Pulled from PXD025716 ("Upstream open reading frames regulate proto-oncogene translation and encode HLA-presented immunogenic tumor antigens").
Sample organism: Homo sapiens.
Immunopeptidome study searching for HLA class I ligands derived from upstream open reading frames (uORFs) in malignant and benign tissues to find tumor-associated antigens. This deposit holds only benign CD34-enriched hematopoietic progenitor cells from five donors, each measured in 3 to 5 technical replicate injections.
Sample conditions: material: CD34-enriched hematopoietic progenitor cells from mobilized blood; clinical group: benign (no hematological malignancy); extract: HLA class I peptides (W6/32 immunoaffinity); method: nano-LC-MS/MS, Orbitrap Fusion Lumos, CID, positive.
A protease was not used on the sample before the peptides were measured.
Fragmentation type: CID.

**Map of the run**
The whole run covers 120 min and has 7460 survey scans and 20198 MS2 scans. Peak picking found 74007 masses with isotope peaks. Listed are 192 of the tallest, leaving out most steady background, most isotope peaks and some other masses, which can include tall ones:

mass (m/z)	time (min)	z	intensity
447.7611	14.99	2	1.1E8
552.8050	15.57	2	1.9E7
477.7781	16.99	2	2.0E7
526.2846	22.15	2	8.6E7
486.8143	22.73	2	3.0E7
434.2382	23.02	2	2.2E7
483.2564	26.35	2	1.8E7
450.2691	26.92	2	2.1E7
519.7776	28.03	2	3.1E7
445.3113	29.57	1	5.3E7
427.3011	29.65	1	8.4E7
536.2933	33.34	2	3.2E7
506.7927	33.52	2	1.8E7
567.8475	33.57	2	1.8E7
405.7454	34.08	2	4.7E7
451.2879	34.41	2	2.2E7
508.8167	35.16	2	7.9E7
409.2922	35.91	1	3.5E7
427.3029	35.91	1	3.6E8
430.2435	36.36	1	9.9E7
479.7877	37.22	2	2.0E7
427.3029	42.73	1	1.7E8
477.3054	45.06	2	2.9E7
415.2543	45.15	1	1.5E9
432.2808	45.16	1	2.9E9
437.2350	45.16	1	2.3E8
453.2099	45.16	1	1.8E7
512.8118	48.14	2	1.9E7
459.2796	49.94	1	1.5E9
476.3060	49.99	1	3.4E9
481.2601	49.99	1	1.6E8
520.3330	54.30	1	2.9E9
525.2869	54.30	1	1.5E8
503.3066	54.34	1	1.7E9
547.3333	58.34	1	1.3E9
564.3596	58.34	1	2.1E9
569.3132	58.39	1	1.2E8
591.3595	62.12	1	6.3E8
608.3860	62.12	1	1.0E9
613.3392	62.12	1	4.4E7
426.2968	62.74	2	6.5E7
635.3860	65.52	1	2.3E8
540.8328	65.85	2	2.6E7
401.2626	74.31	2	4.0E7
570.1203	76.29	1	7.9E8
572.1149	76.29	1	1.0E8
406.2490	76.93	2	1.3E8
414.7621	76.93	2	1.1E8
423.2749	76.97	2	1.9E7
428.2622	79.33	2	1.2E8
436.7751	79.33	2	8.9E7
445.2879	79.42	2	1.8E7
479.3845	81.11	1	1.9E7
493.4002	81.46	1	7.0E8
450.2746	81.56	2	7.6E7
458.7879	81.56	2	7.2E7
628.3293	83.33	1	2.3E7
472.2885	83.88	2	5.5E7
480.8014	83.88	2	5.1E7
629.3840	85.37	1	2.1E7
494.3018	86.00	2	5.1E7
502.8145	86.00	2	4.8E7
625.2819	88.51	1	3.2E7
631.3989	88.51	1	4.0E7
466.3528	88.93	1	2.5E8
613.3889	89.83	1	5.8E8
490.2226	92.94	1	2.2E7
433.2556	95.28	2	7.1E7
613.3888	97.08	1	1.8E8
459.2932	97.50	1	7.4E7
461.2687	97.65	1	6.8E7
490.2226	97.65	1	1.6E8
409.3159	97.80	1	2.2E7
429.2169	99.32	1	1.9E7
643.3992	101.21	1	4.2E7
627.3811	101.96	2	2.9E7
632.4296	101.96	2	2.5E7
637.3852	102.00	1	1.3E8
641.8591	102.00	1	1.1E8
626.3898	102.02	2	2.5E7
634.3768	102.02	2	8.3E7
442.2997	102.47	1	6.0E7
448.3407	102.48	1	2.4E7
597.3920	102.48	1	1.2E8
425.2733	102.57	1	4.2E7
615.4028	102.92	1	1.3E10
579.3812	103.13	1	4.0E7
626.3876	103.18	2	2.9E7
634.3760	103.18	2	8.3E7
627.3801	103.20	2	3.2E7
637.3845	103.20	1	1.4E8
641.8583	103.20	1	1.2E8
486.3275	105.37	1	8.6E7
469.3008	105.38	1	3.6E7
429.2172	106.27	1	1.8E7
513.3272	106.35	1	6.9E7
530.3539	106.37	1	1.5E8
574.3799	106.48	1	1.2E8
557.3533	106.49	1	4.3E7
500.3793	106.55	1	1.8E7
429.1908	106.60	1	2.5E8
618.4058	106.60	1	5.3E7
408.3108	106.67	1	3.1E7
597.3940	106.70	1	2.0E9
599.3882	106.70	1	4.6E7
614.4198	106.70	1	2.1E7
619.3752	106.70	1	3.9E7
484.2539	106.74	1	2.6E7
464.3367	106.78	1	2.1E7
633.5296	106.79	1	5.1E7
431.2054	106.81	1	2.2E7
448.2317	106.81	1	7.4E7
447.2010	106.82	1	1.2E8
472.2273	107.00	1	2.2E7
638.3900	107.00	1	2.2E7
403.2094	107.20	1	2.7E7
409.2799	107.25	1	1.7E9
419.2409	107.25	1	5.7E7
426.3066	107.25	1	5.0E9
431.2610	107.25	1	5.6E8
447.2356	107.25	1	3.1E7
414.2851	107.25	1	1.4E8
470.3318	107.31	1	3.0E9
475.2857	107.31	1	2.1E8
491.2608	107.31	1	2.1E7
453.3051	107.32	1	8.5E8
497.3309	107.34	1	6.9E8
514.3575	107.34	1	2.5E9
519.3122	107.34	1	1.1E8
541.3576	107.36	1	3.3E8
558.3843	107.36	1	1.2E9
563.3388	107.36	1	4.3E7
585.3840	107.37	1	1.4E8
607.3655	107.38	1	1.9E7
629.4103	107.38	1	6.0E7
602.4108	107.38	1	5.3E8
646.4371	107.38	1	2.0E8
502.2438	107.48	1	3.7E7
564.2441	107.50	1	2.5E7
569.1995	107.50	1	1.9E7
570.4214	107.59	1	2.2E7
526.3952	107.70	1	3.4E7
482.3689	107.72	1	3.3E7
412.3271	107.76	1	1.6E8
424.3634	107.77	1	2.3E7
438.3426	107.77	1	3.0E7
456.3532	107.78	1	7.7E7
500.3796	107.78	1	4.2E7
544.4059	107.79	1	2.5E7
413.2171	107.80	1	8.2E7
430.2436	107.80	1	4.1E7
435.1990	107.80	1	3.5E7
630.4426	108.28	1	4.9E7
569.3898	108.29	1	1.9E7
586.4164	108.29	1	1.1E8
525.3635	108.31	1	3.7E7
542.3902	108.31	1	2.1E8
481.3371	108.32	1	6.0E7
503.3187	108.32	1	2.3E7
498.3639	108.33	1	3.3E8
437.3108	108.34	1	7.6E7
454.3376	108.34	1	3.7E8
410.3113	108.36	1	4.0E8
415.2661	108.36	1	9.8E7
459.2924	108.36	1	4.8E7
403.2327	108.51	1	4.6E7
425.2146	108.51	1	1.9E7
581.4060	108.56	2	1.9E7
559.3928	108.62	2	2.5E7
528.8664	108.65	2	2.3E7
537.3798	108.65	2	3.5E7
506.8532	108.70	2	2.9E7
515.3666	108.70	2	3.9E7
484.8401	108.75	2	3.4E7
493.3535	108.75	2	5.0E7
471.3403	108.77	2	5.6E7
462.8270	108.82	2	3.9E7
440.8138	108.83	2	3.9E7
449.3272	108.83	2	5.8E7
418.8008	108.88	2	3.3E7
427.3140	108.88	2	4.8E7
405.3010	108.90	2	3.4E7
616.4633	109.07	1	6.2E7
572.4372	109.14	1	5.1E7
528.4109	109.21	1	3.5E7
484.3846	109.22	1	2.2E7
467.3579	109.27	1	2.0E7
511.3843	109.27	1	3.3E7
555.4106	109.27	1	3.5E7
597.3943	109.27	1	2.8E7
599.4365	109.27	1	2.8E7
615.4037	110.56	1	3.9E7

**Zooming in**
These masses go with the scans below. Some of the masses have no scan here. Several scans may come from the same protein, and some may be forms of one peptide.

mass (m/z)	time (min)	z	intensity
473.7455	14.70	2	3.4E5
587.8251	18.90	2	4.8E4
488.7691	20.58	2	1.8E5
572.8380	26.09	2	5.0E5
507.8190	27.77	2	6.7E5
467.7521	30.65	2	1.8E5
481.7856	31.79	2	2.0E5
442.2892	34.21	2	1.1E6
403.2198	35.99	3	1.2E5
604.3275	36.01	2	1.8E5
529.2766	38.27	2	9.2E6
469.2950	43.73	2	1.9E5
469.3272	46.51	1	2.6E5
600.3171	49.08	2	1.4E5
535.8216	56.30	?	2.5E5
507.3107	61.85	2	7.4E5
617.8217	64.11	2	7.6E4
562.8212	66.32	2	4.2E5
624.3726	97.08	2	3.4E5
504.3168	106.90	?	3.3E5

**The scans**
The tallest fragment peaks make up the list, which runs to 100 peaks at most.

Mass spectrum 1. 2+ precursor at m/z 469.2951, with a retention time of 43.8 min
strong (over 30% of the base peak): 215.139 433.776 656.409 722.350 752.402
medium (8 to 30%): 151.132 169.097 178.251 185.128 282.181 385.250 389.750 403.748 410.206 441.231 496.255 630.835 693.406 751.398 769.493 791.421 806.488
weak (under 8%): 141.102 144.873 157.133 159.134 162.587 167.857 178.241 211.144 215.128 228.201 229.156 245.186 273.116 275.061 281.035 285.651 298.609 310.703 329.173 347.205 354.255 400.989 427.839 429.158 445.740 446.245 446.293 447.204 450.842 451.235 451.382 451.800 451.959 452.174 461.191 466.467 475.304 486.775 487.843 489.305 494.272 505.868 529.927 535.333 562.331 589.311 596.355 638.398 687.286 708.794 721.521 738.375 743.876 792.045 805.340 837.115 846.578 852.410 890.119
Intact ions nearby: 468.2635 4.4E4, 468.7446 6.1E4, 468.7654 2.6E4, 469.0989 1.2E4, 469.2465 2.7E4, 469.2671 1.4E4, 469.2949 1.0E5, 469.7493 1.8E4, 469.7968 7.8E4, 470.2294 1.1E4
Fragment ions:
m/z 141.102: a2
m/z 169.097: b2
m/z 245.186: y2
m/z 282.181: b3
m/z 347.205: b7^2
m/z 385.250: y7^2
m/z 403.748: b8^2
m/z 433.776: y8^2
m/z 535.333: b5
m/z 638.398: y6-18
m/z 656.409: y6
m/z 693.406: b7
m/z 769.493: y7
m/z 806.488: b8
Putative peptide: APLPRSALL (99%)

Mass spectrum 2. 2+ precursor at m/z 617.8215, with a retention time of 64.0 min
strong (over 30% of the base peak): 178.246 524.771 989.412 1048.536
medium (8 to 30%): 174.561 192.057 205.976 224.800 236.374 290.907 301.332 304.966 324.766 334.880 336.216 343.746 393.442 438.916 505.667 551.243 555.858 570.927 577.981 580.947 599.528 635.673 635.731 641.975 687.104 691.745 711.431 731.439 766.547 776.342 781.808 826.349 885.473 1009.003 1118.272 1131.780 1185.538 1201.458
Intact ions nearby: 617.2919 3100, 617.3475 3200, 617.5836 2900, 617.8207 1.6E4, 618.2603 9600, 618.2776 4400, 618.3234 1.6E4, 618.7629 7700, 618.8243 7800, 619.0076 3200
Fragment ions: -
Putative peptide: no reliable match

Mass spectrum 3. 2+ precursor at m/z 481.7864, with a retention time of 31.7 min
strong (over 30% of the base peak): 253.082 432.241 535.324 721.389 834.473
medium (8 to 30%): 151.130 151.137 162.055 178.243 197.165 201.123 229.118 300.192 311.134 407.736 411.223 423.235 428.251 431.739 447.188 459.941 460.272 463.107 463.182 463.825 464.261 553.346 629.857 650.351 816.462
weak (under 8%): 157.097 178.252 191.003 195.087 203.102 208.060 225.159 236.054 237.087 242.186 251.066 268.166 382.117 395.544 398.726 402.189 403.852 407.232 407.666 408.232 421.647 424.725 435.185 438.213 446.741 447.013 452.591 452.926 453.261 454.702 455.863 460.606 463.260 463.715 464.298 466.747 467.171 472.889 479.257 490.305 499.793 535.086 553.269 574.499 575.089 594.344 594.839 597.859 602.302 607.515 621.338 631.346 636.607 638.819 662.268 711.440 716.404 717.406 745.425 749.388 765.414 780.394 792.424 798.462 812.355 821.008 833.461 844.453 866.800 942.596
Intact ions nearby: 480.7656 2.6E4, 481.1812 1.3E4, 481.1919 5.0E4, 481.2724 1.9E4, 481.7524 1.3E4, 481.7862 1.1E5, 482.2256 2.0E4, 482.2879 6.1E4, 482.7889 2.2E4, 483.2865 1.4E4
Fragment ions:
m/z 201.123: y2-17
m/z 225.159: b2-17
m/z 242.186: b2
m/z 268.166: y5^2
m/z 411.223: b4-17
m/z 428.251: b4
m/z 535.324: y5
m/z 650.351: y6
m/z 721.389: y7
m/z 745.425: b7
m/z 816.462: b8
m/z 834.473: y8
Putative peptide: KIADFGLAK (75%); else KLADFGLAK (25%)
Mass alone cannot separate the I and L versions.

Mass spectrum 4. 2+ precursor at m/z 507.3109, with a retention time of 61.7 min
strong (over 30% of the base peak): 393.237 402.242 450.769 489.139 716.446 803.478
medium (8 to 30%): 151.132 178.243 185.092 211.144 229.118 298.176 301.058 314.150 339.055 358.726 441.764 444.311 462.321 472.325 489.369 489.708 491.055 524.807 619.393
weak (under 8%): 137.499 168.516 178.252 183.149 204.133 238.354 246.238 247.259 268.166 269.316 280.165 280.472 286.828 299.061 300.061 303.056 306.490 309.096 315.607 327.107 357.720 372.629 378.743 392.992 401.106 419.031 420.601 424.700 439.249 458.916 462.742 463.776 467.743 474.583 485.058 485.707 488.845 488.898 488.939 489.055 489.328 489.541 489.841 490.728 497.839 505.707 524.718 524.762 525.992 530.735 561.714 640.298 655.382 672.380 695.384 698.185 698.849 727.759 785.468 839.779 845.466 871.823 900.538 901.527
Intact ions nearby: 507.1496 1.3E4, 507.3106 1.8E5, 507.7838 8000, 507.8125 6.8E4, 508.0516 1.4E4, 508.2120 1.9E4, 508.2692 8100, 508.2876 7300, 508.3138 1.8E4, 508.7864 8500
Fragment ions:
m/z 183.149: a2
m/z 185.092: internal PS
m/z 211.144: b2
m/z 280.165: b3-18
m/z 298.176: b3
m/z 358.726: y6^2
m/z 393.237: y7-18^2
m/z 402.242: y7^2
m/z 441.764: b8^2
m/z 450.769: y8^2
m/z 472.325: y4
m/z 619.393: y5
m/z 655.382: b6
m/z 716.446: y6
m/z 785.468: y7-18
m/z 803.478: y7
m/z 900.538: y8
Putative peptide: LPSPFLRAL (99%)

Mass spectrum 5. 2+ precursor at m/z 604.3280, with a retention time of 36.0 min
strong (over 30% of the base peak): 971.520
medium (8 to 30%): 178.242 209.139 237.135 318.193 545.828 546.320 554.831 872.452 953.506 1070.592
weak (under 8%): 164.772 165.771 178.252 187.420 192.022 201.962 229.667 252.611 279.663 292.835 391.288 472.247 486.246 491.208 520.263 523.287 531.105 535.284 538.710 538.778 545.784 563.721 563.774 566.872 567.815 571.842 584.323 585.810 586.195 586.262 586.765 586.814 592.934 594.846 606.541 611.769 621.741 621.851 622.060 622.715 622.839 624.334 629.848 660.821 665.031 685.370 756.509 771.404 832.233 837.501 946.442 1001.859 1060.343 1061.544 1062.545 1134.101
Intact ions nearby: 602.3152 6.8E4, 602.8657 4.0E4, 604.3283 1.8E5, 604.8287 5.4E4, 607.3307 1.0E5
Fragment ions:
m/z 209.139: a2
m/z 237.135: b2
m/z 318.193: b3-18
m/z 523.287: y4
m/z 584.323: b5
m/z 624.334: y5
m/z 685.370: b6
m/z 771.404: y6
m/z 872.452: y7
m/z 953.506: y8-18
m/z 971.520: y8
m/z 1061.544: b9
m/z 1062.545: b9 iso1
m/z 1070.592: y9
Putative peptide: HVVTFTFTQK (99%)

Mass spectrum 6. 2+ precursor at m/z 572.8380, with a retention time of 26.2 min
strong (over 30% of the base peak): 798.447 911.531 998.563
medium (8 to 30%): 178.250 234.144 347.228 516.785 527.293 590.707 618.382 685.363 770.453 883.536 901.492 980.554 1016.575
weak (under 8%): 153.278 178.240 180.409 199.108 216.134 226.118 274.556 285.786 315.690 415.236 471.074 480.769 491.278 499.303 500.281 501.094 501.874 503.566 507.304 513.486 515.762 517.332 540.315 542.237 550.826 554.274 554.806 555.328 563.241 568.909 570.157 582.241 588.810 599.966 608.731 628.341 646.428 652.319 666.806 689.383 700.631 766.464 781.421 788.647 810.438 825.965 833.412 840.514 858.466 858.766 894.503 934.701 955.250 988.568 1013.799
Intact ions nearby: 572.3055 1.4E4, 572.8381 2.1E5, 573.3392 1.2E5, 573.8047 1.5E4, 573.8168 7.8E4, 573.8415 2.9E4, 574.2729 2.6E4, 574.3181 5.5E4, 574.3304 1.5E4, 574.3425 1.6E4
Fragment ions:
m/z 216.134: y2-18
m/z 234.144: y2
m/z 347.228: y3
m/z 499.303: a4
m/z 517.332: y5
m/z 527.293: b4
m/z 618.382: y6
m/z 628.341: b5
m/z 685.363: b6
m/z 770.453: a7
m/z 781.421: b7-17
m/z 798.447: b7
m/z 883.536: a8
m/z 894.503: b8-17
m/z 911.531: b8
m/z 980.554: b9-18
m/z 988.568: y9
m/z 998.563: b9
Putative peptide: RLQETGLLSK (99%)

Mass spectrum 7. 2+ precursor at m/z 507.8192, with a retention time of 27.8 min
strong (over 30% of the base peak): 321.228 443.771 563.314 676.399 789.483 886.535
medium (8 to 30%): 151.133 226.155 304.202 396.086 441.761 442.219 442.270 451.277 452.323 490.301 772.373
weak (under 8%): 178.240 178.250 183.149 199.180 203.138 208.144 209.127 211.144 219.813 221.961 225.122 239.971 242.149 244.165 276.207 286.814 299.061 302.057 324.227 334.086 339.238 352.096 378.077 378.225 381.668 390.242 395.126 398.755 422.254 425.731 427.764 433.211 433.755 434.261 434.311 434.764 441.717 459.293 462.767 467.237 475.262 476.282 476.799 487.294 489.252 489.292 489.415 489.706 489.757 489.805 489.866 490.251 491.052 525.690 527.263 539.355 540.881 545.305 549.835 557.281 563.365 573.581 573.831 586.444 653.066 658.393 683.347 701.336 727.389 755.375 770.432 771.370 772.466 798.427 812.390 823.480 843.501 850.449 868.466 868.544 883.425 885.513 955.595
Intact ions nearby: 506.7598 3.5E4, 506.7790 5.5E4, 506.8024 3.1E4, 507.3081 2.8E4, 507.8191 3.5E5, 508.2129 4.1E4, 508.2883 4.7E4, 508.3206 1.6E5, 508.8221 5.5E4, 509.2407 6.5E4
Fragment ions:
m/z 183.149: internal PI-28
m/z 208.144: b2-18
m/z 209.127: b2-17
m/z 211.144: internal PI
m/z 226.155: b2
m/z 321.228: b3-18
m/z 324.227: internal PIL
m/z 339.238: b3
m/z 390.242: b7-17^2
m/z 398.755: b7^2
m/z 433.755: b8-17^2
m/z 434.261: b8-17^2 iso1
m/z 434.311: b4-18
m/z 434.764: y8-18^2
m/z 442.270: b8^2
m/z 443.771: y8^2
m/z 452.323: b4
m/z 476.282: y4
m/z 539.355: b5
m/z 545.305: y5-18
m/z 563.314: y5
m/z 658.393: y6-18
m/z 676.399: y6
m/z 789.483: y7
m/z 886.535: y8
Putative peptide: KPILSTRSL (99%)

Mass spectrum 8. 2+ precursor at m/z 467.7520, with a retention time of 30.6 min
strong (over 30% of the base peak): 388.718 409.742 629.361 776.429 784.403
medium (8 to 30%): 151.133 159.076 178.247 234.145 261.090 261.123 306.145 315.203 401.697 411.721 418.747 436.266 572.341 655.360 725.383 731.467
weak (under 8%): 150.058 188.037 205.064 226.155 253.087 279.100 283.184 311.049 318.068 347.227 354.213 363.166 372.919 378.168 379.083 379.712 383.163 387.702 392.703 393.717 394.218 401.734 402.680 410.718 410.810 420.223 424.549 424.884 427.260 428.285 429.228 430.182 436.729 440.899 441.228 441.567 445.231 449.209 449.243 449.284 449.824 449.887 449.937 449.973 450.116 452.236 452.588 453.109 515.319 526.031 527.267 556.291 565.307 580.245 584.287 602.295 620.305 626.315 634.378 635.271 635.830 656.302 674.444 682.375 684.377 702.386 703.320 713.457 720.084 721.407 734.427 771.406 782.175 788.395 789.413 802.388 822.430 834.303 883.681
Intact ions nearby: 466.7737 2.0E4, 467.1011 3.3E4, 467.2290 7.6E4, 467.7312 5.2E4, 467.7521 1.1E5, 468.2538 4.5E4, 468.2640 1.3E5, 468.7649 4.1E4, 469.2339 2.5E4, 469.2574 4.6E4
Fragment ions:
m/z 159.076: b2
m/z 306.145: b3
m/z 315.203: y3
m/z 363.166: b4
m/z 379.712: y8-18^2
m/z 388.718: y8^2
m/z 428.285: y4
m/z 515.319: y5
m/z 572.341: y6
m/z 602.295: b7-18
m/z 620.305: b7
m/z 629.361: y7
m/z 776.429: y8
m/z 788.395: b9
Putative peptide: SAFGGSLPAK (98%)

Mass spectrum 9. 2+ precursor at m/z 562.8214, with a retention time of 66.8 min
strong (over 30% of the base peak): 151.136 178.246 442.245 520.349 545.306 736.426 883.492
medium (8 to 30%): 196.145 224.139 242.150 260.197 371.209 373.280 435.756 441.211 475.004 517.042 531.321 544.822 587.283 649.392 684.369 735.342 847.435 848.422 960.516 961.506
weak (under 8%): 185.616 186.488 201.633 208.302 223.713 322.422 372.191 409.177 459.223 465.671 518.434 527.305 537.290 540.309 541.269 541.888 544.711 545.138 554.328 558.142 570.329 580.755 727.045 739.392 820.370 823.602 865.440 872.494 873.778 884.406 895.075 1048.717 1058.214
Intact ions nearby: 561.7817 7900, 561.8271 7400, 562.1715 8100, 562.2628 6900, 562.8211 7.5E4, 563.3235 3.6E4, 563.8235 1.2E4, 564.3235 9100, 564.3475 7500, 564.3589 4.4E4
Fragment ions:
m/z 224.139: b2-18
m/z 242.150: b2
m/z 260.197: y2
m/z 371.209: b3-18
m/z 372.191: b3-17
m/z 373.280: y3
m/z 442.245: y7^2
m/z 459.223: b4-17
m/z 520.349: y4
m/z 587.283: b5-18
m/z 649.392: y5
m/z 736.426: y6
m/z 847.435: b7-18
m/z 848.422: b7-17
m/z 865.440: b7
m/z 883.492: y7
m/z 960.516: b8-18
m/z 961.506: b8-17
Putative peptide: QIFSEFLLK (99%)

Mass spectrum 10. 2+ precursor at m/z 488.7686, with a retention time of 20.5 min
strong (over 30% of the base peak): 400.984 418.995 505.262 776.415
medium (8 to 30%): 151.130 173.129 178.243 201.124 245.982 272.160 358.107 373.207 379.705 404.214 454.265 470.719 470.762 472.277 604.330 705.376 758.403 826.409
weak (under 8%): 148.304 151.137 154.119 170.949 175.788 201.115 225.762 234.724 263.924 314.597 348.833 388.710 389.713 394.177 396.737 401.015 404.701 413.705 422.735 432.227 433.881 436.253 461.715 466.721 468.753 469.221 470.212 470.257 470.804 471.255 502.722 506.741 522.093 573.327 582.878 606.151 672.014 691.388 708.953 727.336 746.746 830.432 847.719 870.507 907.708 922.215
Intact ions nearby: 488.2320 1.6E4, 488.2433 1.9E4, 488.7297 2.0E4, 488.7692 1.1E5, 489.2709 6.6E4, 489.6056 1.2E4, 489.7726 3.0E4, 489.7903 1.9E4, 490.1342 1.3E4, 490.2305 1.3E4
Fragment ions:
m/z 173.129: a2
m/z 201.124: b2
m/z 272.160: b3
m/z 373.207: b4
m/z 379.705: y7-18^2
m/z 388.710: y7^2
m/z 404.214: y3
m/z 436.253: y8-18^2
m/z 454.265: b5-18
m/z 472.277: b5
m/z 505.262: y4
m/z 573.327: b6
m/z 604.330: y5
m/z 705.376: y6
m/z 758.403: y7-18
m/z 776.415: y7
m/z 830.432: b8
Putative peptide: SLATVTQEK (90%); else SLASLTGQIS (10%)
The fragments do not clearly separate these candidates.

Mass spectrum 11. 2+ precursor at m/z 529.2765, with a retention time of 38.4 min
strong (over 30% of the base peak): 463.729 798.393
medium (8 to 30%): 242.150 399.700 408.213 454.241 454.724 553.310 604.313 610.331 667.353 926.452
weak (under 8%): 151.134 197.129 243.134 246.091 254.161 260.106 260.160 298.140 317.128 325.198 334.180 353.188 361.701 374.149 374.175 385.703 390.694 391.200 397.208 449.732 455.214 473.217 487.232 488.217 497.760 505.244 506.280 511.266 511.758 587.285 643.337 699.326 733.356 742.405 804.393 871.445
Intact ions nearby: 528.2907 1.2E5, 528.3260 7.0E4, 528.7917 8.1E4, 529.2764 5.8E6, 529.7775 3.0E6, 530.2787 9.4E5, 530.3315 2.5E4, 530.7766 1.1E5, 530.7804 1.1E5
Fragment ions:
m/z 242.150: y2-18
m/z 243.134: y2-17
m/z 246.091: internal GGM
m/z 254.161: b2
m/z 260.106: internal MQ
m/z 260.160: y2
m/z 298.140: internal PAE
m/z 317.128: internal GMQ
m/z 325.198: b3
m/z 334.180: b7^2
m/z 374.149: internal GGMQ
m/z 374.175: y3-17
m/z 390.694: b8-18^2
m/z 391.200: y3
m/z 397.208: internal PAEV
m/z 399.700: b8^2
m/z 454.241: b4
m/z 454.724: b9-18^2
m/z 455.214: b9-17^2
m/z 463.729: b9^2
m/z 488.217: y5-17
m/z 505.244: y5
m/z 553.310: b5
m/z 587.285: y6-17
m/z 604.313: y6
m/z 610.331: b6
m/z 667.353: b7
m/z 733.356: y7
m/z 798.393: b8
m/z 804.393: y8
m/z 926.452: b9
Putative peptide: RPAEVGGMQL (99%)

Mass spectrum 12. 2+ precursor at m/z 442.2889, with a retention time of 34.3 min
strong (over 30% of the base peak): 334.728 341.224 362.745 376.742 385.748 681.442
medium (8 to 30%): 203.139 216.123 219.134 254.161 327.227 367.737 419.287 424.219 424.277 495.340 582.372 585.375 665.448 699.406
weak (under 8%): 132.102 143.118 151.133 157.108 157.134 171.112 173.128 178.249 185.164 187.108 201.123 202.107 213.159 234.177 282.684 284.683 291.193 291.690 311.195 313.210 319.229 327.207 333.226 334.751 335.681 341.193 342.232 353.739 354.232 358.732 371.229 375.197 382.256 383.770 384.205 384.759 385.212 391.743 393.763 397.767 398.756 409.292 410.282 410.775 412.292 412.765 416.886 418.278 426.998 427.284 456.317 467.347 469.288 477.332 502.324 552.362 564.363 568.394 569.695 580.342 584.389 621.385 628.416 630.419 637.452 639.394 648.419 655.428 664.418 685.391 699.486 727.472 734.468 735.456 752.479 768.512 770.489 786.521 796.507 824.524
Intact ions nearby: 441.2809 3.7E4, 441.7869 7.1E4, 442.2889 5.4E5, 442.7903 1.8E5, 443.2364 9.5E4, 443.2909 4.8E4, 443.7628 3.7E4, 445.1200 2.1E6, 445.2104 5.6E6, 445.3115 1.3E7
Fragment ions:
m/z 132.102: y1
m/z 201.123: y2-18
m/z 219.134: y2
m/z 254.161: b2
m/z 333.226: b6^2
m/z 367.737: b7-18^2
m/z 371.229: y4-18
m/z 376.742: b7^2
m/z 382.256: b3
m/z 412.292: internal KIGL
m/z 467.347: a4
m/z 477.332: b4-18
m/z 495.340: b4
m/z 502.324: y5
m/z 552.362: b5
m/z 630.419: y6
m/z 637.452: a6
m/z 648.419: b6-17
m/z 665.448: b6
m/z 727.472: y7
m/z 734.468: b7-18
m/z 735.456: b7-17
m/z 752.479: b7
Putative peptide: RPKIGLSL (98%)

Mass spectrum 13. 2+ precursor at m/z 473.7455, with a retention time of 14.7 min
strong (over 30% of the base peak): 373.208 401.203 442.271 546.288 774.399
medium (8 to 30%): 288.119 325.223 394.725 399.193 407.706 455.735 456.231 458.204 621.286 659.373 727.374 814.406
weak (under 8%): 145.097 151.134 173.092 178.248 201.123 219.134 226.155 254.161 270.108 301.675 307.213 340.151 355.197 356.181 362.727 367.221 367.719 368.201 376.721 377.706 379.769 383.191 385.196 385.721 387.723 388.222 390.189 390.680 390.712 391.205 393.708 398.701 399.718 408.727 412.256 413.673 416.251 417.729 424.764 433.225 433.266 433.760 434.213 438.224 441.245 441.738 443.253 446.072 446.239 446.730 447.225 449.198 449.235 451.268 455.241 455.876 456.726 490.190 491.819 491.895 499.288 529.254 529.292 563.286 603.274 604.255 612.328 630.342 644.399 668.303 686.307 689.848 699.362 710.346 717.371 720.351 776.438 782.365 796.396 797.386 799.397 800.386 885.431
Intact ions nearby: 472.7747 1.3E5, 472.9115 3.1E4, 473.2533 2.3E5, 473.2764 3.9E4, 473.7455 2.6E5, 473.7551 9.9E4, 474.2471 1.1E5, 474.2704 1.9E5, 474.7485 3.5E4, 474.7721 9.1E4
Fragment ions:
m/z 145.097: a2
m/z 173.092: b2
m/z 270.108: b3-18
m/z 288.119: b3
m/z 373.208: a4
m/z 383.191: b4-18
m/z 401.203: b4
m/z 438.224: y8^2
m/z 449.235: y4
m/z 546.288: y5
m/z 659.373: y6
m/z 774.399: y7
m/z 782.365: b8-18
m/z 800.386: b8
Putative peptide: ATDIPSSQK (99%)
Probable second peptide in the scan: KPVSSNNSL (2+, m/z 473.25): y2 219.134, b2 226.155, b3 325.223, b4 412.256, b5 499.288, y6 621.286, y7 720.351, b7 727.374, b8 814.406

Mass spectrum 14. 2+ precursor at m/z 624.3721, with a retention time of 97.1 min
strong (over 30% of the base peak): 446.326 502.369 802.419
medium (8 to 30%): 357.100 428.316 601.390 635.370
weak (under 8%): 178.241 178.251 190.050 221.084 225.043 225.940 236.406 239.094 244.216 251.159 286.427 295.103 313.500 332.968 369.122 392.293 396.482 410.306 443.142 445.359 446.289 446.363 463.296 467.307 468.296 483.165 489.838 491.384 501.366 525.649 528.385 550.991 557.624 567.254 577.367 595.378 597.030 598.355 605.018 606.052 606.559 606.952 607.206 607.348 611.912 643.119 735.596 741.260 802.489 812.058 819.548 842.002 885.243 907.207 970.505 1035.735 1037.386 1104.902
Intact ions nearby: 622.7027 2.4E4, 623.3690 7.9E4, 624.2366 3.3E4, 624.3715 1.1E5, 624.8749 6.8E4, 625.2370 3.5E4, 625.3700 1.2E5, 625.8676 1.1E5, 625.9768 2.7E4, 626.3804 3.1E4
Fragment ions: -
Putative peptide: unassigned

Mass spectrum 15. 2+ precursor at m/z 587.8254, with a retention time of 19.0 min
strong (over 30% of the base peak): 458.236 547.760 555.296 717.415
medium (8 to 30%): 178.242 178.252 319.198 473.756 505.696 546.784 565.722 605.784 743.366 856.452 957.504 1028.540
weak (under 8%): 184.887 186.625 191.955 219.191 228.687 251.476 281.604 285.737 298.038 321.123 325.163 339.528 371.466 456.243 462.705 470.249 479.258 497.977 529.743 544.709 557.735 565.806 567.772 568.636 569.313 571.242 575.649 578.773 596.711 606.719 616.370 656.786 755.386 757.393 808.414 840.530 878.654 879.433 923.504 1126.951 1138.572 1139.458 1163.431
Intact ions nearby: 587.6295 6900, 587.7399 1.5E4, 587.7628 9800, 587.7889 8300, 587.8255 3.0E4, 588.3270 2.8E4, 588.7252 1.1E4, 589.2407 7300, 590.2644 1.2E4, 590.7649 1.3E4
Fragment ions:
m/z 319.198: y3
m/z 458.236: b4
m/z 470.249: b9-18^2
m/z 479.258: b9^2
m/z 616.370: y6
m/z 717.415: y7
m/z 743.366: b7
m/z 856.452: b8
m/z 957.504: b9
m/z 1028.540: b10
Putative peptide: RVSDTPSITAK (99%)

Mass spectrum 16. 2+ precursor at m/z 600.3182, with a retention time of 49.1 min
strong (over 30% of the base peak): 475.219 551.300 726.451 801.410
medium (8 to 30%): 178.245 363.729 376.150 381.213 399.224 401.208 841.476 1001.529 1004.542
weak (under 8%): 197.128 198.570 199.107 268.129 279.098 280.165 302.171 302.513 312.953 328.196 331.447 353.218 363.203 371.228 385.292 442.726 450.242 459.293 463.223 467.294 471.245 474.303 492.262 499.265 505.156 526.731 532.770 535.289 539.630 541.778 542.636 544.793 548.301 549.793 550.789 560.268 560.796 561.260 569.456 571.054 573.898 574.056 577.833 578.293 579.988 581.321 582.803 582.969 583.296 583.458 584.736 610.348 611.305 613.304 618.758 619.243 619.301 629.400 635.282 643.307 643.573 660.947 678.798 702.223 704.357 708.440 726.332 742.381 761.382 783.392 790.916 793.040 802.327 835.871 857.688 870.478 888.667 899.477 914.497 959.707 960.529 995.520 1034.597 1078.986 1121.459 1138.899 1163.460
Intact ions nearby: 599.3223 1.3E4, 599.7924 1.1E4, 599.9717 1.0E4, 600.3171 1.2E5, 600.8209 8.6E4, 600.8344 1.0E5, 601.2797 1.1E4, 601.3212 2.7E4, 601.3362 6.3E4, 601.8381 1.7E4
Fragment ions:
m/z 199.107: b2
m/z 268.129: b3-18
m/z 371.228: a4
m/z 381.213: b4-18
m/z 399.224: b4
m/z 401.208: y7^2
m/z 474.303: y4
m/z 492.262: y9-18^2
m/z 532.770: b10-18^2
m/z 541.778: b10^2
m/z 549.793: y10^2
m/z 611.305: b6
m/z 704.357: y6
m/z 726.332: b7
m/z 783.392: y7-18
m/z 801.410: y7
m/z 914.497: y8
m/z 995.520: b9
m/z 1001.529: y9
Putative peptide: TPSLPDDRLSV (99%)
Probable second peptide in the scan: VPYDPGLKAGAL (2+, m/z 600.83): b2 197.128, y5 459.293, b4 475.219, y7 629.400, y8 726.451, b7 742.381, y9 841.476, b8 870.478, y10 1004.542

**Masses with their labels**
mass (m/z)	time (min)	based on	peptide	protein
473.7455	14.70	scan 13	ATDIPSSQK	APC
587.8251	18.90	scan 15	RVSDTPSITAK	BIRC6
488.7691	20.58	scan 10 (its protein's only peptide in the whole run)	SLATVTQEK	GCC1 (rests on one peptide)
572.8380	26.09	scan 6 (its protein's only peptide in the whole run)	RLQETGLLSK	HDAC5 (rests on one peptide)
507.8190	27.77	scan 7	KPILSTRSL	PSMG1
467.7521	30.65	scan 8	SAFGGSLPAK	HAUS6
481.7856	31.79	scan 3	KIADFGLAK (I or L uncertain)	JAK3 (or a close relative)
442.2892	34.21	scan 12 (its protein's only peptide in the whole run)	RPKIGLSL	RBM25 (rests on one peptide)
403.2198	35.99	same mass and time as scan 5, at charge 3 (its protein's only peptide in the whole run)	HVVTFTFTQK	UBR2 (rests on one peptide)
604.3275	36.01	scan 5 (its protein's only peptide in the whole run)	HVVTFTFTQK	UBR2 (rests on one peptide)
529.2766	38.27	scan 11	RPAEVGGMQL	DUT
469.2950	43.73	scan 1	APLPRSALL	TSEN34
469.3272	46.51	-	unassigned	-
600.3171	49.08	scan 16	TPSLPDDRLSV	ARFGEF1
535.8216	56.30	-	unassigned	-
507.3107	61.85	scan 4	LPSPFLRAL	PSMG1
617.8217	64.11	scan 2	unassigned	-
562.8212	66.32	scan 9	QIFSEFLLK	BIRC6
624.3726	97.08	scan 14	unassigned	-
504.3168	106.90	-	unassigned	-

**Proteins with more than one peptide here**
- Scans 4 and 7: 2 peptides of Proteasome assembly chaperone 1 (PSMG1, O95456). These scans cover residues 184-192 and 251-259 of its 288 residues.
- Scans 9 and 15: 2 peptides of Dual E2 ubiquitin-conjugating enzyme/E3 ubiquitin-protein ligase BIRC6 (BIRC6, Q9NR09). These scans cover residues 2806-2814 and 3872-3882 of its 4857 residues.